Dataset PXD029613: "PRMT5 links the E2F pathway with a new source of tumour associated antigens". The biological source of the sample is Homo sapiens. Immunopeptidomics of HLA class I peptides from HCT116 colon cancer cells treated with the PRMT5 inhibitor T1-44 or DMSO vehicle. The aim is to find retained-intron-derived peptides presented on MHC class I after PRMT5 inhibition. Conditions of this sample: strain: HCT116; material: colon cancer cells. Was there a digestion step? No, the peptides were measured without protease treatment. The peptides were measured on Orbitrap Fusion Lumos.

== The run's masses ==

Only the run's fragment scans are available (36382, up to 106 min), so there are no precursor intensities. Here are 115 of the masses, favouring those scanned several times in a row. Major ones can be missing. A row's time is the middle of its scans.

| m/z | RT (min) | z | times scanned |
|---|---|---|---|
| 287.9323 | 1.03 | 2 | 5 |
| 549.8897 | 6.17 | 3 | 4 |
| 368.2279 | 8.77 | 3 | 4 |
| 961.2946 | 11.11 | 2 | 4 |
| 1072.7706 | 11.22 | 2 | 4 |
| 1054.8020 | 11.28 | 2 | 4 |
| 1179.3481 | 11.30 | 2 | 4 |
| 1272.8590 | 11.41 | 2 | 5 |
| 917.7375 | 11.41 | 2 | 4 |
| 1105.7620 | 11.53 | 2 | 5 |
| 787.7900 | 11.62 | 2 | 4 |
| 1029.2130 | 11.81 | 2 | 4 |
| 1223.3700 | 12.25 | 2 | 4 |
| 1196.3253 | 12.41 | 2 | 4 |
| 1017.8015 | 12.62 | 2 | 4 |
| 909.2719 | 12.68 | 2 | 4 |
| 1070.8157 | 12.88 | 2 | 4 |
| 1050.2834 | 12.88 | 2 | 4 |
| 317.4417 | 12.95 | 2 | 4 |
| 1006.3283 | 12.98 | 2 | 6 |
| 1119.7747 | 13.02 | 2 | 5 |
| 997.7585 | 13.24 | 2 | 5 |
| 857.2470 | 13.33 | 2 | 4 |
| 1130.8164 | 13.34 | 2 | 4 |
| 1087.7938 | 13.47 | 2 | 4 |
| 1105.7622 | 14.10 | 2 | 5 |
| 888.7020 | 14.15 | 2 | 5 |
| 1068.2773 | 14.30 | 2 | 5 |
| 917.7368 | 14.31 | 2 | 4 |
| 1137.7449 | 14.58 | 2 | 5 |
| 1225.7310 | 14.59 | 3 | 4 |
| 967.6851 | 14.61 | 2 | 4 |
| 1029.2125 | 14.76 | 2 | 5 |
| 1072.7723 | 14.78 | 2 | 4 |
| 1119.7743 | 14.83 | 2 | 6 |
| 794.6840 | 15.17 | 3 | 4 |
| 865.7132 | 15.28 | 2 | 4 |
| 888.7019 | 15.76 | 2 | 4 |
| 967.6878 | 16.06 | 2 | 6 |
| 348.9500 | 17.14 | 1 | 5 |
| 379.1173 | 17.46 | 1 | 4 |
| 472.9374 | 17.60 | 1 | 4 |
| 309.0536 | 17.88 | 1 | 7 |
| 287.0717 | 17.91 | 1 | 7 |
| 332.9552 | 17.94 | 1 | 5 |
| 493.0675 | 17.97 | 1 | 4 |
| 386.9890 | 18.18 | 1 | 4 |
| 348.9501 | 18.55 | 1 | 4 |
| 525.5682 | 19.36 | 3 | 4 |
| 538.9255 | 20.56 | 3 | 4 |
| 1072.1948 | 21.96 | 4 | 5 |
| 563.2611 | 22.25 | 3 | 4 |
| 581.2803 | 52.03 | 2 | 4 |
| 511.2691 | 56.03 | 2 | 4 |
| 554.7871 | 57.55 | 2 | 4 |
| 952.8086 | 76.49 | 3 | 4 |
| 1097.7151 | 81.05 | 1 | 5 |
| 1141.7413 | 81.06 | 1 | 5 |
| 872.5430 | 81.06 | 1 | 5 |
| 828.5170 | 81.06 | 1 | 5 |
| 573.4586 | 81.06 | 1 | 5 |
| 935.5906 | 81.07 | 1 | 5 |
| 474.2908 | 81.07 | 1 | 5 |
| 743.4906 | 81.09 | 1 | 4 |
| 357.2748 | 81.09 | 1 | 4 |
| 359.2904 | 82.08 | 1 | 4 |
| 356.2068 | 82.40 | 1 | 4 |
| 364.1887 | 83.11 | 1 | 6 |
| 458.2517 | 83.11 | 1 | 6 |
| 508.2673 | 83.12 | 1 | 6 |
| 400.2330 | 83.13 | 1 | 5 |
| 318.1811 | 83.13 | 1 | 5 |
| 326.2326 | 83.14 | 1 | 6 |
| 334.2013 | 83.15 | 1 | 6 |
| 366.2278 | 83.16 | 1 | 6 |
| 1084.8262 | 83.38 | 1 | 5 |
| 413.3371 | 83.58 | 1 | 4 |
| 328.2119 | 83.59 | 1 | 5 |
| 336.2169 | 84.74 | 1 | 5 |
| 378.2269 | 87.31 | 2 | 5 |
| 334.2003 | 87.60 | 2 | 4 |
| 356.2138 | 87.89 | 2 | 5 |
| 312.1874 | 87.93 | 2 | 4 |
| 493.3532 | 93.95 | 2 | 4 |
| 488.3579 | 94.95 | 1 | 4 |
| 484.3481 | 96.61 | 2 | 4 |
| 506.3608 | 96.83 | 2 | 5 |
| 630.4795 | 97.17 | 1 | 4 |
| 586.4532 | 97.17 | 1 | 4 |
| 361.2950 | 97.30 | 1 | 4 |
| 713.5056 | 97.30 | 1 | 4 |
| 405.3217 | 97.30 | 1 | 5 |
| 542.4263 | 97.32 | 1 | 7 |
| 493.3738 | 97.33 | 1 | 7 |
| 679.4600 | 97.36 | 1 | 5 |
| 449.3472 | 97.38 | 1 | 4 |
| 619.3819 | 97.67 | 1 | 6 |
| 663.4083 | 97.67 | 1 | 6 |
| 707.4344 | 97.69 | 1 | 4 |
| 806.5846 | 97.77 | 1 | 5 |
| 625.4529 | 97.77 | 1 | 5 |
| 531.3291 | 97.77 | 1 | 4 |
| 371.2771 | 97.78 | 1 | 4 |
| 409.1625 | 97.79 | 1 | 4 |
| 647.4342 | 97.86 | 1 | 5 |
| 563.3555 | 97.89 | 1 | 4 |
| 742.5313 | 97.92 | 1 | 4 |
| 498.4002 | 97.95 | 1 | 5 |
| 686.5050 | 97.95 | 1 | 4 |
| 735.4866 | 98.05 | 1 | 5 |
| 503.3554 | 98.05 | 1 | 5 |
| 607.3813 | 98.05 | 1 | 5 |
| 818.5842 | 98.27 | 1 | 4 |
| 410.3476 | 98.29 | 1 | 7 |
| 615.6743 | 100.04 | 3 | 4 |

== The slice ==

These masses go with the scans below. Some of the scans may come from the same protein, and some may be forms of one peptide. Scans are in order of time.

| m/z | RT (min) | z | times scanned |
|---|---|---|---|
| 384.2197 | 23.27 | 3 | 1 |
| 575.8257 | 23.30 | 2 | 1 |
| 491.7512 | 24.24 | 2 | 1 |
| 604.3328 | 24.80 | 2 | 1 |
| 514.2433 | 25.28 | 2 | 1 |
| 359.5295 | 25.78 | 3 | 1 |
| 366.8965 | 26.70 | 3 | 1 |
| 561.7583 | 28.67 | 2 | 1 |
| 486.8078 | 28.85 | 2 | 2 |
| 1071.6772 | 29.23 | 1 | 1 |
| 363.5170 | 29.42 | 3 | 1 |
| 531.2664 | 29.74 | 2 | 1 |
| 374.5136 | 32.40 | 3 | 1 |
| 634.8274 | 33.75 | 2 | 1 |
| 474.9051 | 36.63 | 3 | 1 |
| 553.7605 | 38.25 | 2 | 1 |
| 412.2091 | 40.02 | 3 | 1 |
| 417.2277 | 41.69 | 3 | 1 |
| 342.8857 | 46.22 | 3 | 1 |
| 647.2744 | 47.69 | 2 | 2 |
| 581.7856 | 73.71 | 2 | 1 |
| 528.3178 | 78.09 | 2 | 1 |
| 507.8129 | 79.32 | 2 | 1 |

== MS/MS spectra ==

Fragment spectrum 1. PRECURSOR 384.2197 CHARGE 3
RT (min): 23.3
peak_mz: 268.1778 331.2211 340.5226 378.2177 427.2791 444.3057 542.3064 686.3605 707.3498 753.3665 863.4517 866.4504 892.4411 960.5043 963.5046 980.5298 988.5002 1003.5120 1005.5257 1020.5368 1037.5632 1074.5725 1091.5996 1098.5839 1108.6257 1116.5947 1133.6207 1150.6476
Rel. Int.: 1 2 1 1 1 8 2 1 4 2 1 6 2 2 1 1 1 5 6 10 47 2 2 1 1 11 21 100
Peptide call: KRYGSDRRL [0.90]
From: RNA-binding protein 14 (RBM14, Q96PK6)
Ions assigned: 444.31 y3 +RRL, 866.45 y7, 707.35 b6, 863.45 b7 +R, 427.28 y3-NH3, 542.31 y4-NH3, 686.36 y6-NH3, 1005.53 y8-NH3, 268.18 b2-NH3, 378.22 parent-H2O+++, 1150.65 parent

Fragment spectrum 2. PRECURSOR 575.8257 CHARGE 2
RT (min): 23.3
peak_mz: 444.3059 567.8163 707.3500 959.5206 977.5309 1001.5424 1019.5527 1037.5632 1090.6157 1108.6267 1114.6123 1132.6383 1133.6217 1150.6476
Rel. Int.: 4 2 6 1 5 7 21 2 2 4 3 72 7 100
Peptide call: KRYGSDRRL [0.90]
From: RNA-binding protein 14 (RBM14, Q96PK6)
Ions assigned: 444.31 y3 +RRL, 707.35 b6, 1019.55 b8 +RR, 1001.54 b8-H2O, 1150.65 parent

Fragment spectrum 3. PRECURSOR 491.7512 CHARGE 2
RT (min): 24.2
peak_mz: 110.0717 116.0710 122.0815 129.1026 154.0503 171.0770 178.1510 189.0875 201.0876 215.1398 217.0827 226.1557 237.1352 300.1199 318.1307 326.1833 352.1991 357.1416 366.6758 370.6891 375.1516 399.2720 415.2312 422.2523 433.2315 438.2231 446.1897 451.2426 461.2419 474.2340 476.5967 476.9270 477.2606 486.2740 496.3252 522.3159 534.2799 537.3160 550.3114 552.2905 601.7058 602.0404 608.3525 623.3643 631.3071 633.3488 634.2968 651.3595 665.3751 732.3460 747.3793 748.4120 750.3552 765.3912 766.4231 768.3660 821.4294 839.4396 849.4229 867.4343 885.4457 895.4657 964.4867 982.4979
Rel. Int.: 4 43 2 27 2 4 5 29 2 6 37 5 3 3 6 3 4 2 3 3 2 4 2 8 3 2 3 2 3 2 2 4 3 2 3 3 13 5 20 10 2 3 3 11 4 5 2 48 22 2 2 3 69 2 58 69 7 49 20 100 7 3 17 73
Peptide call: SETGAGKHVP [0.99]
From: Tubulin alpha-1A chain (TUBA1A, Q71U36) (or a close relative)
Ions assigned: 116.07 y1 +P, 215.14 y2 +V, 352.20 y3 +H, 537.32 y5 +GK, 608.35 y6 +A, 665.38 y7 +G, 766.42 y8 +T, 895.47 y9 +E, 217.08 b2 +SE, 318.13 b3 +T, 375.15 b4 +G, 446.19 b5 +A, 631.31 b7 +GK, 768.37 b8 +H, 867.43 b9 +V, 748.41 y8-H2O, 300.12 b3-H2O, 357.14 b4-H2O, 750.36 b8-H2O, 849.42 b9-H2O, 189.09 a2, 839.44 a9, 982.50 parent, 237.14 internal HV, 422.25 internal GKHV, 110.07 H immonium

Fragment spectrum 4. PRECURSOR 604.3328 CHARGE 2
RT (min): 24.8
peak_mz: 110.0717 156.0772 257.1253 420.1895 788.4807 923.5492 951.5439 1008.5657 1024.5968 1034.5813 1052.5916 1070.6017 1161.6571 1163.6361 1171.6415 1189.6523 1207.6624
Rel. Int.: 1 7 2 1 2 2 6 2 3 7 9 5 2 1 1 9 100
Peptide call: KRFEKVYTH [0.90]
From: KIF-binding protein (KIFBP, Q96EK5)
Ions assigned: 156.08 y1 +H, 257.13 y2 +T, 420.19 y3 +Y, 788.48 b6, 951.54 b7 +Y, 1052.59 b8 +T, 1034.58 b8-H2O, 923.55 a7, 1024.60 a8, 1207.66 parent, 110.07 H immonium

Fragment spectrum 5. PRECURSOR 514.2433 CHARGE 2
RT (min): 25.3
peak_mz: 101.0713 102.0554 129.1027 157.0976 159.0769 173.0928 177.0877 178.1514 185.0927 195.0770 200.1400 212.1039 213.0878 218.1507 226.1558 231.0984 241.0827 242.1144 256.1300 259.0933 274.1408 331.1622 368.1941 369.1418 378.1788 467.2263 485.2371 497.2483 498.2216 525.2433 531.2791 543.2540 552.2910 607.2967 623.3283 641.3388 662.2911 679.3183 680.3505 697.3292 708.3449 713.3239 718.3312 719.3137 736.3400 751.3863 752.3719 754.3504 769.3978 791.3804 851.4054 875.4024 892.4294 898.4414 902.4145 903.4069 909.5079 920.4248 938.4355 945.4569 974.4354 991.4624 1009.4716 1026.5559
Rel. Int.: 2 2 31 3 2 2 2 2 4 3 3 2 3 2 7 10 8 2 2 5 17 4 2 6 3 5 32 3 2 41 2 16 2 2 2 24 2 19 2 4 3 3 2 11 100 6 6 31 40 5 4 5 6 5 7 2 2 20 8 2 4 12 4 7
Peptide call: EEQRPGGPSA [0.99]
From: RNA polymerase II-associated protein 1 (RPAP1, Q9BWH6)
Ions assigned: 177.09 y2 +SA, 274.14 y3 +P, 331.16 y4 +G, 485.24 y6 +PG, 641.34 y7 +R, 769.40 y8 +Q, 898.44 y9 +E, 259.09 b2 +EE, 543.25 b4 +QR, 697.33 b6 +PG, 754.35 b7 +G, 851.41 b8 +P, 938.44 b9 +S, 159.08 y2-H2O, 256.13 y3-H2O, 467.23 y6-H2O, 623.33 y7-H2O, 751.39 y8-H2O, 752.37 y8-NH3, 241.08 b2-H2O, 369.14 b3-H2O, 525.24 b4-H2O, 679.32 b6-H2O, 736.34 b7-H2O, 920.42 b9-H2O, 102.06 a1, 231.10 a2, 157.10 internal PS-CO, 185.09 internal PS, 212.10 internal PGG, 242.11 internal GPS, 101.07 Q immonium

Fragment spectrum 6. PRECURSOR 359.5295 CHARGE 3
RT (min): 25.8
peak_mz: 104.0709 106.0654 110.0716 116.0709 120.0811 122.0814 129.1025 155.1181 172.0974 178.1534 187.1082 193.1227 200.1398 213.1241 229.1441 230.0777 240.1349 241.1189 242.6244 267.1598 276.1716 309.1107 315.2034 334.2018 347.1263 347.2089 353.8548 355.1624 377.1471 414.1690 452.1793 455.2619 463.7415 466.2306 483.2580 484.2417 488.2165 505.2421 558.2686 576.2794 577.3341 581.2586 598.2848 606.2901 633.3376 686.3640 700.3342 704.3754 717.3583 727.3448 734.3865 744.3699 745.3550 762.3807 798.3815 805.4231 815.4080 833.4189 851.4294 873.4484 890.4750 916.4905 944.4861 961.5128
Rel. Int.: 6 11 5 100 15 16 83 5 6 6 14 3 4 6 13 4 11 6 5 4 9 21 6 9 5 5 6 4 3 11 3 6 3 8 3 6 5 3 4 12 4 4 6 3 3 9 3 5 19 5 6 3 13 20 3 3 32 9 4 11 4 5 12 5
Peptide call: KEKDNFKAP [0.90]
From: SMC5-SMC6 complex localization factor protein 1 (SLF1, Q9BQI6)
Ions assigned: 116.07 y1 +P, 187.11 y2 +A, 315.20 y3 +K, 762.38 b6, 890.48 b7 +K, 961.51 b8 +A, 466.23 y8-NH3++, 240.13 b2-H2O, 241.12 b2-NH3, 483.26 b4-H2O, 484.24 b4-NH3, 242.62 b4-NH3++, 598.28 b5-NH3, 744.37 b6-H2O, 745.36 b6-NH3, 873.45 b7-NH3, 944.49 b8-NH3, 734.39 a6, 353.85 parent-NH3+++, 347.21 internal FKA, 377.15 internal DNF, 505.24 internal KDNF, 120.08 F immonium

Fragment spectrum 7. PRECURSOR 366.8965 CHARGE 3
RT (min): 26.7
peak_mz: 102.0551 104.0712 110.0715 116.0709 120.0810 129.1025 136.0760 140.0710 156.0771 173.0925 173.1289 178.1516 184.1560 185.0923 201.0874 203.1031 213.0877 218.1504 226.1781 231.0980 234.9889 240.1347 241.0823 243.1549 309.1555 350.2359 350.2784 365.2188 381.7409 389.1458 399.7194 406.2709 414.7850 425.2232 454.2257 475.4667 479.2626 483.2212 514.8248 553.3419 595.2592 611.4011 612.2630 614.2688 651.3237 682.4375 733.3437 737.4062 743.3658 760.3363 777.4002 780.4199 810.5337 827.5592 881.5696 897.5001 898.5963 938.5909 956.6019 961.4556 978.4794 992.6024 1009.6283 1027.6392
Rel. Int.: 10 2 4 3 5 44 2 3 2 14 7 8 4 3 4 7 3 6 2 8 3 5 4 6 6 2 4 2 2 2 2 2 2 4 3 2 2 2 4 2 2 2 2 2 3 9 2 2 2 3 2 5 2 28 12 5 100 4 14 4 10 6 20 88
Peptide call: AEAKARRILA [0.99]
From: ATP-binding cassette sub-family F member 1 (ABCF1, Q8NE71)
Ions assigned: 350.24 y6++, 827.56 y7 +K, 898.60 y8 +A, 1027.64 y9 +E, 201.09 b2 +AE, 1009.63 b9, 611.40 y5-NH3, 682.44 y6-NH3, 810.53 y7-NH3, 881.57 y8-NH3, 454.23 b5-NH3, 992.60 b9-NH3, 173.09 a2, 102.06 E immonium

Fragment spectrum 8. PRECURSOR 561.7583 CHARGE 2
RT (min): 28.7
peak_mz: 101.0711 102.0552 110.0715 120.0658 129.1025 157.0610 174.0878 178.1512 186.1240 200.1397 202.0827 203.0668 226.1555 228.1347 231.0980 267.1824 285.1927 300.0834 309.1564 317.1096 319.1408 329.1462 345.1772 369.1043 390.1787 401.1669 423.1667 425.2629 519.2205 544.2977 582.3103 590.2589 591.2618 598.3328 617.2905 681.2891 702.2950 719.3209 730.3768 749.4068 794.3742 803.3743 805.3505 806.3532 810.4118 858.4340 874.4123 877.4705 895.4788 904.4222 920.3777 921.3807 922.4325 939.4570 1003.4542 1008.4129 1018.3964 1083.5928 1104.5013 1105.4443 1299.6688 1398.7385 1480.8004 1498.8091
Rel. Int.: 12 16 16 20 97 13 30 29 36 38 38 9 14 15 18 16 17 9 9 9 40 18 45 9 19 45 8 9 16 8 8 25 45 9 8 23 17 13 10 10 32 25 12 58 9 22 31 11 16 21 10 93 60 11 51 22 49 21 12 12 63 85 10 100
Peptide call: AEQLRM(ox)EET [0.99]
From: ATP-binding cassette sub-family F member 1 (ABCF1, Q8NE71)
Ions assigned: 120.07 y1 +T, 681.29 y5, 794.37 y6 +L, 922.43 y7 +Q, 329.15 b3 +AEQ, 598.33 b5 +LR, 874.41 b7 +M(ox)E, 1003.45 b8 +E, 102.06 y1-H2O, 231.10 y2-H2O, 617.29 y5-CH4SO, 730.38 y6-CH4SO, 858.43 y7-CH4SO, 904.42 y7-H2O, 810.41 b7-CH4SO, 939.46 b8-CH4SO, 101.07 Q immonium
Likely interfering peptide: NSDSQAEAHY (2+), giving 202.08 b2, 317.11 b3, 319.14 y2, 390.18 y3, 519.22 y4, 590.26 y5, 805.35 y7, 920.38 y8

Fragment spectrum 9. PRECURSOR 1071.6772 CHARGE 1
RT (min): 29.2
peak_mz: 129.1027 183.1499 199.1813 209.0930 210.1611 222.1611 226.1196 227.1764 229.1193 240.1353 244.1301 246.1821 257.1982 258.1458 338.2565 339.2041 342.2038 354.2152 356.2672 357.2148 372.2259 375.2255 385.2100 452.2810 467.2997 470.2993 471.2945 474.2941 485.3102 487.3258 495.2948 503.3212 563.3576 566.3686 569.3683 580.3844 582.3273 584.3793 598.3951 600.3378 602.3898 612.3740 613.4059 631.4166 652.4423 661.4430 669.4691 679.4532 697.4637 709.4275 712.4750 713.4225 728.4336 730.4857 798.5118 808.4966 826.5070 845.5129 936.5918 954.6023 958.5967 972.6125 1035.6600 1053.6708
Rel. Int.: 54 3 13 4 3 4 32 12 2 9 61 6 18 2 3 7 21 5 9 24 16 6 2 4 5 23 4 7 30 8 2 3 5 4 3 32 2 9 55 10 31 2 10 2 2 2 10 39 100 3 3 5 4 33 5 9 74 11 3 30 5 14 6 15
Peptide call: ILDKKVEKV [0.99]
From: Heat shock protein HSP 90-beta (HSP90AB1, P08238) (or a close relative)
Ions assigned: 246.18 y2 +KV, 375.23 y3 +E, 474.29 y4 +V, 602.39 y5 +K, 730.49 y6 +K, 845.51 y7 +D, 958.60 y8 +L, 227.18 b2 +IL, 342.20 b3 +D, 470.30 b4 +K, 598.40 b5 +K, 697.46 b6 +V, 826.51 b7 +E, 954.60 b8 +K, 357.21 y3-H2O, 584.38 y5-H2O, 712.48 y6-H2O, 580.38 b5-H2O, 679.45 b6-H2O, 808.50 b7-H2O, 936.59 b8-H2O, 199.18 a2, 669.47 a6, 798.51 a7, 1053.67 parent-H2O, 229.12 internal LD, 240.14 internal EK-H2O, 244.13 internal DK, 257.20 internal KK, 258.15 internal EK, 356.27 internal KKV, 372.23 internal DKK, 471.29 internal DKKV, 485.31 internal LDKK

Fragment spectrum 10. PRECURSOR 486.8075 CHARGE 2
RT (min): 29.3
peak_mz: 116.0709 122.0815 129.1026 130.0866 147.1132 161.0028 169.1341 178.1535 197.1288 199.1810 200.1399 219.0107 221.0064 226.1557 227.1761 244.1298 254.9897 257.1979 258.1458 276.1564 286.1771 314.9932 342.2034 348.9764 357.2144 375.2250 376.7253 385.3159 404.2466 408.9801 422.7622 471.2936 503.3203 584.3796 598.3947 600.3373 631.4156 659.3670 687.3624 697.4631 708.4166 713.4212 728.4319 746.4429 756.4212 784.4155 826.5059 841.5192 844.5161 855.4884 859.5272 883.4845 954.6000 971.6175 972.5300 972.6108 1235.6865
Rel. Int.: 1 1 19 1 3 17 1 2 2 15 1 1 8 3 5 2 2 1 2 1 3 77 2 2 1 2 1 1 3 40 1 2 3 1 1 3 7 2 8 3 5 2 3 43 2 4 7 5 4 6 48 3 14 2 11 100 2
Compared with scan 9, the neutral mass is about 99.07 Da lighter. Shared peaks include scan 9's b2, b3, b5, b6 and b7. Moved by the same mass: that scan's y2 to 147.11 (y1 here), y3 to 276.16 (y2 here), y4 to 375.23 (y3 here), y5 to 503.32 (y4 here), y6 to 631.42 (y5 here).
Peptide call: ILDKKVEK [0.99]
From: Heat shock protein HSP 90-beta (HSP90AB1, P08238) (or a close relative)
Ions assigned: 147.11 y1 +K, 276.16 y2 +E, 375.23 y3 +V, 503.32 y4 +K, 631.42 y5 +K, 746.44 y6 +D, 859.53 y7 +L, 227.18 b2 +IL, 342.20 b3 +D, 598.39 b5 +KK, 697.46 b6 +V, 826.51 b7 +E, 129.10 y1-H2O, 130.09 y1-NH3, 258.15 y2-H2O, 357.21 y3-H2O, 728.43 y6-H2O, 841.52 y7-H2O, 199.18 a2, 972.61 parent, 471.29 internal DKKV

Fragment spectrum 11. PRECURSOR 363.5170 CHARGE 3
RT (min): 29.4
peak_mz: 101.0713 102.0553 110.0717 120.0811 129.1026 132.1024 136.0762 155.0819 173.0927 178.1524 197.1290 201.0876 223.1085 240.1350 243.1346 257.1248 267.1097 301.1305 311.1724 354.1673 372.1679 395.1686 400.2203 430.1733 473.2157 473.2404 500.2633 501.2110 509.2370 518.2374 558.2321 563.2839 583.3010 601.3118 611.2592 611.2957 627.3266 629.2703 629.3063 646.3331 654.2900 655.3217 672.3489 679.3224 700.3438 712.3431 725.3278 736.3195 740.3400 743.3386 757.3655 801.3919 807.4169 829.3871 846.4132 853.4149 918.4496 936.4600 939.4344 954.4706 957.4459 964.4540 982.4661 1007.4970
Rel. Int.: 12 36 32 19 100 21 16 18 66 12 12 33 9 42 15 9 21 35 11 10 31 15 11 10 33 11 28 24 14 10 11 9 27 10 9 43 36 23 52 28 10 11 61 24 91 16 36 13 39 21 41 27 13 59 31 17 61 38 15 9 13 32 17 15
Peptide call: AEKAYHEQL [0.99]
From: Tubulin alpha-1A chain (TUBA1A, Q71U36) (or a close relative)
Ions assigned: 132.10 y1 +L, 201.09 b2 +AE, 400.22 b4 +KA, 563.28 b5 +Y, 700.34 b6 +H, 829.39 b7 +E, 957.45 b8 +Q, 243.13 y2-NH3, 509.24 y4-NH3, 743.34 y6-NH3, 311.17 b3-H2O, 939.43 b8-H2O, 173.09 a2, 672.35 a6, 801.39 a7, 372.17 internal AYH, 395.17 internal HEQ, 430.17 internal YHE, 500.26 internal KAYH, 501.21 internal AYHE, 558.23 internal YHEQ, 101.07 Q immonium, 102.06 E immonium, 110.07 H immonium, 136.08 Y immonium

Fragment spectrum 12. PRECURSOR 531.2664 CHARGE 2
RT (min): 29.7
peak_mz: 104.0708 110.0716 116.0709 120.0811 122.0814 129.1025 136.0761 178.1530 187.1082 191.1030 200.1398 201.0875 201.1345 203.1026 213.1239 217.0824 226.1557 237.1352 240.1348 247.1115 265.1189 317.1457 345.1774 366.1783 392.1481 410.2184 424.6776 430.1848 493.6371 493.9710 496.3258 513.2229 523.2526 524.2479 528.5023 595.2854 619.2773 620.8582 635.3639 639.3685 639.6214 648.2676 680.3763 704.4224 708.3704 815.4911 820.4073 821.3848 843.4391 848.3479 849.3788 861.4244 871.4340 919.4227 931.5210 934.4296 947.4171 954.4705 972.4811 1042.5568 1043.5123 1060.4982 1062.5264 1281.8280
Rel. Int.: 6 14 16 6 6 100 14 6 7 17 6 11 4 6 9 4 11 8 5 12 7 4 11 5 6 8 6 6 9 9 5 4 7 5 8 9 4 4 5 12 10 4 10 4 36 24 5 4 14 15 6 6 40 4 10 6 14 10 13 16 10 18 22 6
Peptide call: KEEHAIYTA [0.99]
From: TERF1-interacting nuclear factor 2 (TINF2, Q9BSI4)
Ions assigned: 191.10 y2 +TA, 524.25 b4, 595.29 b5 +A, 708.37 b6 +I, 871.43 b7 +Y, 972.48 b8 +T, 240.13 b2-H2O, 954.47 b8-H2O, 680.38 a6, 843.44 a7, 110.07 H immonium, 136.08 Y immonium

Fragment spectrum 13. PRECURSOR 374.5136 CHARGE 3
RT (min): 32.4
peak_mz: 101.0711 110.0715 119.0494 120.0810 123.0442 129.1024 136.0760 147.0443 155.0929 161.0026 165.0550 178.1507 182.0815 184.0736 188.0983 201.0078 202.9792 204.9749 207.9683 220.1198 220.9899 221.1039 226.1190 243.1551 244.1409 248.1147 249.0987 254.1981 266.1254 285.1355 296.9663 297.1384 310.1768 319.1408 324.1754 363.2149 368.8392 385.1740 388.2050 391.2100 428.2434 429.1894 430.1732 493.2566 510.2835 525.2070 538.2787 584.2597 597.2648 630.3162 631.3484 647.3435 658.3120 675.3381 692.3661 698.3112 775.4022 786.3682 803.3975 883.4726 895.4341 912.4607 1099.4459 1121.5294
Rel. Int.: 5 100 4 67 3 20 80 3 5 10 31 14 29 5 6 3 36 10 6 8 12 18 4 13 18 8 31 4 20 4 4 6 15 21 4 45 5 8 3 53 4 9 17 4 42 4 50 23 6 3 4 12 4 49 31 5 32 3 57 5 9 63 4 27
Peptide call: RSFFHQHY [0.99]
From: Large proline-rich protein BAG6 (BAG6, P46379)
Ions assigned: 182.08 y1 +Y, 319.14 y2 +H, 584.26 y4 +HQ, 244.14 b2 +RS, 391.21 b3 +F, 538.28 b4 +F, 675.34 b5 +H, 803.40 b6 +Q, 429.19 y3-H2O, 430.17 y3-NH3, 658.31 b5-NH3, 786.37 b6-NH3, 363.21 a3, 510.28 a4, 647.34 a5, 775.40 a6, 368.84 parent-NH3+++, 1121.53 parent, 266.13 internal HQ, 285.14 internal FH, 101.07 Q immonium, 110.07 H immonium, 120.08 F immonium, 136.08 Y immonium

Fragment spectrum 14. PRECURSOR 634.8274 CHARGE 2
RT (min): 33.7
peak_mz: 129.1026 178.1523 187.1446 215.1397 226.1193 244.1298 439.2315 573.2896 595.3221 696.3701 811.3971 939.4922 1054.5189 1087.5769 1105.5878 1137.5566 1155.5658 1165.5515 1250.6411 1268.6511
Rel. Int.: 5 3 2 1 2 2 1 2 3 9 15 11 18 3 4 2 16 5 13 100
Peptide call: LTDKDTGVTRY [0.99]
From: MAP kinase-activating death domain protein (MADD, Q8WXG6)
Ions assigned: 439.23 y3 +TRY, 595.32 y5 +GV, 696.37 y6 +T, 811.40 y7 +D, 939.49 y8 +K, 1054.52 y9 +D, 1155.57 y10 +T, 215.14 b2 +LT, 573.29 b5 +DKD, 1087.58 b10, 1137.56 y10-H2O, 187.14 a2, 1268.65 parent

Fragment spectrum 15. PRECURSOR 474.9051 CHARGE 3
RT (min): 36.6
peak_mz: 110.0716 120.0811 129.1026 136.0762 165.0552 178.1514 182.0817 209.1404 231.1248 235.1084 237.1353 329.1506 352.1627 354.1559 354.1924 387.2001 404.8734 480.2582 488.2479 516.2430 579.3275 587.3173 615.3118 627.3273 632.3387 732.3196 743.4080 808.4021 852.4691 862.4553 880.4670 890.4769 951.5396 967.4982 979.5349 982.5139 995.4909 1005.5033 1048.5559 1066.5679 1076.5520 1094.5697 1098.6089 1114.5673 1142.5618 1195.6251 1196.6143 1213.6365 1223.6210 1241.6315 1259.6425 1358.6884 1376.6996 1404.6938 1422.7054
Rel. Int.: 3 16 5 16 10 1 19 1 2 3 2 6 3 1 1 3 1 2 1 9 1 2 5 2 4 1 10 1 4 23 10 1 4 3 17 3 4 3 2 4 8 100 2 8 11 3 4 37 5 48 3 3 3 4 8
Peptide call: RTEEVKHVDFY [0.99]
From: Ectonucleoside triphosphate diphosphohydrolase 6 (ENTPD6, O75354)
Ions assigned: 182.08 y1 +Y, 329.15 y2 +F, 808.40 y6, 387.20 b3 +RTE, 516.24 b4 +E, 615.31 b5 +V, 743.41 b6 +K, 880.47 b7 +H, 979.53 b8 +V, 1094.57 b9 +D, 1241.63 b10 +F, 862.46 b7-H2O, 1076.55 b9-H2O, 1223.62 b10-H2O, 488.25 a4, 587.32 a5, 852.47 a7, 951.54 a8, 1066.57 a9, 1213.64 a10, 1422.71 parent, 209.14 internal HV-CO, 237.14 internal HV, 352.16 internal HVD, 480.26 internal KHVD, 110.07 H immonium, 120.08 F immonium, 136.08 Y immonium

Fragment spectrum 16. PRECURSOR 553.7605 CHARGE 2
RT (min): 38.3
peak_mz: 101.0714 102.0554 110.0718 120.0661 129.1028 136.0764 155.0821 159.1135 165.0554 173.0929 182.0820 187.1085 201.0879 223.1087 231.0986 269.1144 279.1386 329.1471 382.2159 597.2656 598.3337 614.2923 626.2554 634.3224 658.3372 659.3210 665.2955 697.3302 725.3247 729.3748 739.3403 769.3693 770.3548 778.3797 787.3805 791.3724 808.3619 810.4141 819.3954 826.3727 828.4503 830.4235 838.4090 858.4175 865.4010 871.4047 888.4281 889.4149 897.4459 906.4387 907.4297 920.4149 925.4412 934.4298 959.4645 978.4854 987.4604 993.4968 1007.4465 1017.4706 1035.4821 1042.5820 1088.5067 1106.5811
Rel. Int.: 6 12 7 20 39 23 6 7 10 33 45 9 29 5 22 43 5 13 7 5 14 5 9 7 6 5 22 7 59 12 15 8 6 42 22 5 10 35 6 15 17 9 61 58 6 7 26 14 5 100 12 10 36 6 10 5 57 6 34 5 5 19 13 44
Compared with scan 8, the neutral mass is about 16.00 Da lighter. Shared peaks include that scan's b3, b5 and y1. Moved by the same mass: that scan's b7 to 858.42, b8 to 987.46, y5 to 665.30, y6 to 778.38, y7 to 906.44.
Peptide call: AEQLRMEET [0.99]
From: ATP-binding cassette sub-family F member 1 (ABCF1, Q8NE71)
Ions assigned: 120.07 y1 +T, 665.30 y5, 778.38 y6 +L, 906.44 y7 +Q, 1035.48 y8 +E, 201.09 b2 +AE, 329.15 b3 +Q, 598.33 b5 +LR, 729.37 b6 +M, 858.42 b7 +E, 987.46 b8 +E, 102.06 y1-H2O, 231.10 y2-H2O, 888.43 y7-H2O, 889.41 y7-NH3, 1017.47 y8-H2O, 173.09 a2, 830.42 a7, 959.46 a8, 101.07 Q immonium

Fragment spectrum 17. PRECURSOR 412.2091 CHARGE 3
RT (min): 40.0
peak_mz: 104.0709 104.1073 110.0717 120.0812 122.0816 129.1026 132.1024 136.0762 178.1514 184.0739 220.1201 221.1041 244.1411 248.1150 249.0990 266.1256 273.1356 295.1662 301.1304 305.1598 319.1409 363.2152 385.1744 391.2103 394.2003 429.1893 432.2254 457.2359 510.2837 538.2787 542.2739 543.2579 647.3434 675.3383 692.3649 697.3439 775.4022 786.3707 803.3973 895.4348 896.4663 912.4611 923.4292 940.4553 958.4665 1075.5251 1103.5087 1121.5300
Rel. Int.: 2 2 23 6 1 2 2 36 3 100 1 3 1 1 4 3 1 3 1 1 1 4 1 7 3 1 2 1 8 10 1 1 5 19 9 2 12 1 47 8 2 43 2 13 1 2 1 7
Relative to scan 13, this peptide measures about 113.09 Da heavier. Recurring here: that scan's b2, b3, b4, b5 and b6. Shifted by that mass: that scan's y1 to 295.17 (y2 here), y2 to 432.23 (y3 here), y4 to 697.34 (y5 here).
Peptide call: RSFFHQHYL [0.99]
From: Large proline-rich protein BAG6 (BAG6, P46379)
Ions assigned: 132.10 y1 +L, 295.17 y2 +Y, 432.23 y3 +H, 697.34 y5 +HQ, 244.14 b2 +RS, 391.21 b3 +F, 538.28 b4 +F, 675.34 b5 +H, 803.40 b6 +Q, 940.46 b7 +H, 542.27 y4-H2O, 543.26 y4-NH3, 786.37 b6-NH3, 923.43 b7-NH3, 363.22 a3, 510.28 a4, 647.34 a5, 775.40 a6, 912.46 a7, 266.13 internal HQ, 273.14 internal HY-CO, 301.13 internal HY, 429.19 internal QHY, 110.07 H immonium, 120.08 F immonium, 136.08 Y immonium

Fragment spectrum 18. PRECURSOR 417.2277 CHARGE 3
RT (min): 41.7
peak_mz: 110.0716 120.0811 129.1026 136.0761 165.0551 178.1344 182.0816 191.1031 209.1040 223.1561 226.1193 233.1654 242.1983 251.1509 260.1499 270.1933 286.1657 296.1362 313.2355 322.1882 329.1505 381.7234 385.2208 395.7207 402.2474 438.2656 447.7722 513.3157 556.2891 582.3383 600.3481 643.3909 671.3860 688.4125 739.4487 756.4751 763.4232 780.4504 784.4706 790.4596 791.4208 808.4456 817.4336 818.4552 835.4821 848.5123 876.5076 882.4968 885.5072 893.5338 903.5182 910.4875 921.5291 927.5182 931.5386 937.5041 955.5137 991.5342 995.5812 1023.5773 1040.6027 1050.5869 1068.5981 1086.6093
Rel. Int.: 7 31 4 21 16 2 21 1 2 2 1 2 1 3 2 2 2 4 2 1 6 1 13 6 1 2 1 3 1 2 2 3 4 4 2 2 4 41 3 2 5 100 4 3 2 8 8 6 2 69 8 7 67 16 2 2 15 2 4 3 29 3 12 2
Peptide call: RLDKSAHLFY [0.99]
From: Histone-lysine N-methyltransferase ASH1L (ASH1L, Q9NR48)
Ions assigned: 182.08 y1 +Y, 329.15 y2 +F, 270.19 b2 +RL, 385.22 b3 +D, 513.32 b4 +K, 600.35 b5 +S, 671.39 b6 +A, 808.45 b7 +H, 921.53 b8 +L, 1068.60 b9 +F, 582.34 b5-H2O, 791.42 b7-NH3, 395.72 b7-H2O++, 903.52 b8-H2O, 1050.59 b9-H2O, 242.20 a2, 643.39 a6, 780.45 a7, 893.53 a8, 1040.60 a9, 209.10 internal AH, 223.16 internal HL-CO, 251.15 internal HL, 296.14 internal SAH, 322.19 internal AHL, 110.07 H immonium, 120.08 F immonium, 136.08 Y immonium

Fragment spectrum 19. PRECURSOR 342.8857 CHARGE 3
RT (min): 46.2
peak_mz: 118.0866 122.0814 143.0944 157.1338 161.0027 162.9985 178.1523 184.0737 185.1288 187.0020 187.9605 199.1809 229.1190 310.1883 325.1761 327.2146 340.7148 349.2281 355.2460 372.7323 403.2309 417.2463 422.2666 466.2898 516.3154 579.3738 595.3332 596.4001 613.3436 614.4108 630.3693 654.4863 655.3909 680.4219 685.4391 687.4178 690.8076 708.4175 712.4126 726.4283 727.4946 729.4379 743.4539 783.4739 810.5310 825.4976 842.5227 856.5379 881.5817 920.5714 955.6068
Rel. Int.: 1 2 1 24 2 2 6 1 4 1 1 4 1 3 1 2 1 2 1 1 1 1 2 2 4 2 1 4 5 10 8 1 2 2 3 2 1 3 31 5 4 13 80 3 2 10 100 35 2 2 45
Peptide call: ALLGRLREV [0.99]
From: Tubulin-specific chaperone D (TBCD, Q9BTW9)
Ions assigned: 118.09 y1 +V, 403.23 y3 +RE, 516.32 y4 +L, 729.44 y6 +GR, 842.52 y7 +L, 955.61 y8 +L, 185.13 b2 +AL, 229.12 y2-H2O, 655.39 y5-NH3, 712.41 y6-NH3, 825.50 y7-NH3, 157.13 a2, 327.21 internal LGR

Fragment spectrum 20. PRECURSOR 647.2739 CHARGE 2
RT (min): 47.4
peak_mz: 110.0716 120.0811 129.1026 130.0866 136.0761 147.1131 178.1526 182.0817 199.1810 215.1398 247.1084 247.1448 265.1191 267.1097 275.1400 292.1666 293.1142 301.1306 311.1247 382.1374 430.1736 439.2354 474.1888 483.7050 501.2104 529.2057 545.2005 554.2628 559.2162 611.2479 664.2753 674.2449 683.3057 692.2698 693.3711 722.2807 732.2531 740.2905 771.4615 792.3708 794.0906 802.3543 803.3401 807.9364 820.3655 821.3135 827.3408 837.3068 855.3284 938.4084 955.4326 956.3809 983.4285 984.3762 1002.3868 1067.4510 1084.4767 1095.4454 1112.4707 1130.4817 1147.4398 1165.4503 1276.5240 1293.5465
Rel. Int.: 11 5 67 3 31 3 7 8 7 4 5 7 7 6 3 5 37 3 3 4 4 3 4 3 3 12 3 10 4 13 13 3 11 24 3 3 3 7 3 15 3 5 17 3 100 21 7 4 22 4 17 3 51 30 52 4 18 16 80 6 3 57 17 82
Peptide call: KYFDEHYEY [0.99]
From: Cyclin-dependent kinases regulatory subunit 2 (CKS2, P33552)
Ions assigned: 182.08 y1 +Y, 311.12 y2 +E, 474.19 y3 +Y, 611.25 y4 +H, 740.29 y5 +E, 1002.39 y7 +FD, 1165.45 y8 +Y, 292.17 b2 +KY, 439.24 b3 +F, 554.26 b4 +D, 683.31 b5 +E, 820.37 b6 +H, 983.43 b7 +Y, 1112.47 b8 +E, 293.11 y2-H2O, 722.28 y5-H2O, 837.31 y6-H2O, 984.38 y7-H2O, 1147.44 y8-H2O, 275.14 b2-NH3, 802.35 b6-H2O, 803.34 b6-NH3, 483.71 b7-NH3++, 1095.45 b8-NH3, 792.37 a6, 955.43 a7, 1084.48 a8, 1293.55 parent, 267.11 internal EH, 301.13 internal HY, 382.14 internal DEH, 430.17 internal EHY, 529.21 internal FDEH, 545.20 internal DEHY, 559.22 internal EHYE, 110.07 H immonium, 120.08 F immonium, 136.08 Y immonium

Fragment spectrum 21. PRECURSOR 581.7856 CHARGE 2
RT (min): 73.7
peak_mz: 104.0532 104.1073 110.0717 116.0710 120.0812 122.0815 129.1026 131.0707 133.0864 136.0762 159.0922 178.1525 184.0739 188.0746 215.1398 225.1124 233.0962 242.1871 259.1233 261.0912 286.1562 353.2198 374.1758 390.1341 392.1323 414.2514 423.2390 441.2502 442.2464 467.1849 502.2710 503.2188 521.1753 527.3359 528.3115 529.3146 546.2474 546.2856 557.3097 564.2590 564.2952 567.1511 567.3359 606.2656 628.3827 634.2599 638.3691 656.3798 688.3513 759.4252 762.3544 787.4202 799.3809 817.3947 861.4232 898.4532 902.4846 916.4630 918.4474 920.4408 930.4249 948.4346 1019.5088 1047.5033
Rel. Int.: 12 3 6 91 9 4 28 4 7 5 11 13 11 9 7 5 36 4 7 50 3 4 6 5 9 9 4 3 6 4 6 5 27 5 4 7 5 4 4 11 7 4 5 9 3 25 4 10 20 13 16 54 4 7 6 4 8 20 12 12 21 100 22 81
Peptide call: MEMEIKWVP [0.99]
From: ESF1 homolog (ESF1, Q9H501)
Ions assigned: 116.07 y1 +P, 215.14 y2 +V, 529.31 y4 +KW, 902.48 y7 +MEI, 261.09 b2 +ME, 392.13 b3 +M, 521.18 b4 +E, 634.26 b5 +I, 762.35 b6 +K, 948.43 b7 +W, 1047.50 b8 +V, 930.42 b7-H2O, 233.10 a2, 606.27 a5, 920.44 a7, 1019.51 a8, 242.19 internal IK, 286.16 internal WV, 374.18 internal MEI, 390.13 internal EME, 414.25 internal KWV, 502.27 internal MEIK, 503.22 internal EMEI, 527.34 internal IKWV, 557.31 internal EIKW, 104.05 M immonium, 159.09 W immonium

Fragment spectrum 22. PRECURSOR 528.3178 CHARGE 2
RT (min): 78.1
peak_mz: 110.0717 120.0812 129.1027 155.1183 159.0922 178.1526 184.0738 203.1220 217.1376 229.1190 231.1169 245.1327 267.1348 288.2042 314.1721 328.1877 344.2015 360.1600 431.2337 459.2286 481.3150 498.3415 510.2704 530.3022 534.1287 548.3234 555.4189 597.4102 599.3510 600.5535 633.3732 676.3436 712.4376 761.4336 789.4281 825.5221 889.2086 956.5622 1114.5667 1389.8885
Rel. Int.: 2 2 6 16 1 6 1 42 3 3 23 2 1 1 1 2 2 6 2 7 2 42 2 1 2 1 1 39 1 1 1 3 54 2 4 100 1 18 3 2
Peptide call: VMLDVPIRL [0.99]
From: Ras GTPase-activating protein nGAP (RASAL2, Q9UJF2)
Ions assigned: 288.20 y2 +RL, 498.34 y4 +PI, 597.41 y5 +V, 712.44 y6 +D, 825.52 y7 +L, 956.56 y8 +M, 231.12 b2 +VM, 344.20 b3 +L, 459.23 b4 +D, 481.32 y4-NH3, 203.12 a2, 431.23 a4, 217.14 internal ML-CO, 229.12 internal LD, 245.13 internal ML, 328.19 internal LDV, 360.16 internal MLD

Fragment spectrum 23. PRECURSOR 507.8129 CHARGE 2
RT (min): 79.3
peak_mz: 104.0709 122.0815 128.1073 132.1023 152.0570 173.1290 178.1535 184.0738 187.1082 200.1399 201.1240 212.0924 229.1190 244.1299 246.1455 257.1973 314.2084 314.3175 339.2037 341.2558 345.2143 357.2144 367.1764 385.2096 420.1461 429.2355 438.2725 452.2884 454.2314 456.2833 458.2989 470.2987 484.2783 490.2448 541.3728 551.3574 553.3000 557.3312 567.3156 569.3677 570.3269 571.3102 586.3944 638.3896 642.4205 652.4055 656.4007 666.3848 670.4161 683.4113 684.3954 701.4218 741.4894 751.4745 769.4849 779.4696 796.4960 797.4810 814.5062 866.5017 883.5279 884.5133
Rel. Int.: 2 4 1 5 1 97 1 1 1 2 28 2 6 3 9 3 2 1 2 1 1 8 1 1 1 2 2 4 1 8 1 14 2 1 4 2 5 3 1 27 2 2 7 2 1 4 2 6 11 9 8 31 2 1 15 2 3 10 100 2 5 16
Peptide call: SIIDKLVNI [0.99]
From: Kit ligand (KITLG, P21583)
Ions assigned: 132.10 y1 +I, 246.15 y2 +N, 345.21 y3 +V, 458.30 y4 +L, 586.39 y5 +K, 701.42 y6 +D, 814.51 y7 +I, 201.12 b2 +SI, 314.21 b3 +I, 429.24 b4 +D, 557.33 b5 +K, 670.42 b6 +L, 769.48 b7 +V, 883.53 b8 +N, 229.12 y2-NH3, 569.37 y5-NH3, 683.41 y6-H2O, 684.40 y6-NH3, 796.50 y7-H2O, 797.48 y7-NH3, 652.41 b6-H2O, 751.47 b7-H2O, 866.50 b8-NH3, 173.13 a2, 642.42 a6, 741.49 a7, 244.13 internal DK, 341.26 internal KLV, 357.21 internal IDK, 456.28 internal DKLV, 470.30 internal IIDK

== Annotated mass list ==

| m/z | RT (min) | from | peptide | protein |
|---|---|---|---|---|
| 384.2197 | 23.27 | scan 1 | KRYGSDRRL | RBM14 |
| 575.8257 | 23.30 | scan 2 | KRYGSDRRL | RBM14 |
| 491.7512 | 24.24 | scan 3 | SETGAGKHVP | TUBA1A (or a close relative) |
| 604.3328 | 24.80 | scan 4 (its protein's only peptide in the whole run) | KRFEKVYTH | KIFBP (rests on one peptide) |
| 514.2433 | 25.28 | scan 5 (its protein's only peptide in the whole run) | EEQRPGGPSA | RPAP1 (rests on one peptide) |
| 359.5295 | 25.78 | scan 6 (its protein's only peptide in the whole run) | KEKDNFKAP | SLF1 (rests on one peptide) |
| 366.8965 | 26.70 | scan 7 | AEAKARRILA | ABCF1 |
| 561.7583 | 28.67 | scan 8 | AEQLRM(ox)EET | ABCF1 |
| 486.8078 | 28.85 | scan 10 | ILDKKVEK | HSP90AB1 (or a close relative) |
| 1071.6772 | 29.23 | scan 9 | ILDKKVEKV | HSP90AB1 (or a close relative) |
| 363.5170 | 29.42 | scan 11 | AEKAYHEQL | TUBA1A (or a close relative) |
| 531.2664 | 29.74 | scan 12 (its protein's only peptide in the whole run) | KEEHAIYTA | TINF2 (rests on one peptide) |
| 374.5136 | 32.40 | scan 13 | RSFFHQHY | BAG6 |
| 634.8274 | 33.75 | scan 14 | LTDKDTGVTRY | MADD |
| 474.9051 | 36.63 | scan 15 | RTEEVKHVDFY | ENTPD6 |
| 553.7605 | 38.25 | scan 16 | AEQLRMEET | ABCF1 |
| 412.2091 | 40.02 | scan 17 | RSFFHQHYL | BAG6 |
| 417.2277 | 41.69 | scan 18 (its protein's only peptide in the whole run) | RLDKSAHLFY | ASH1L (rests on one peptide) |
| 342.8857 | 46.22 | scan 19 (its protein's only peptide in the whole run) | ALLGRLREV | TBCD (rests on one peptide) |
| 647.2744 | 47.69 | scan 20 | KYFDEHYEY | CKS2 |
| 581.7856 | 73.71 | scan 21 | MEMEIKWVP | ESF1 |
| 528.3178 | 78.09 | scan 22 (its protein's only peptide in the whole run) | VMLDVPIRL | RASAL2 (rests on one peptide) |
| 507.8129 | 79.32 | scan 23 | SIIDKLVNI | KITLG |

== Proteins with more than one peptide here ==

- Scans 3 and 11: 2 peptides of Tubulin alpha-1A chain (TUBA1A, Q71U36). These scans cover residues 54-63 and 278-286 of its 451 residues. Each could also come from a close relative.
- Scans 7, 8 and 16: 2 peptides of ATP-binding cassette sub-family F member 1 (ABCF1, Q8NE71). These scans cover residues 427-436 and 698-706 of its 845 residues.
- Scans 9 and 10: 2 peptides of Heat shock protein HSP 90-beta (HSP90AB1, P08238). These scans cover residues 570-578 of its 724 residues. Each could also come from a close relative.
- Scans 13 and 17: 2 peptides of Large proline-rich protein BAG6 (BAG6, P46379). These scans cover residues 786-794 of its 1132 residues.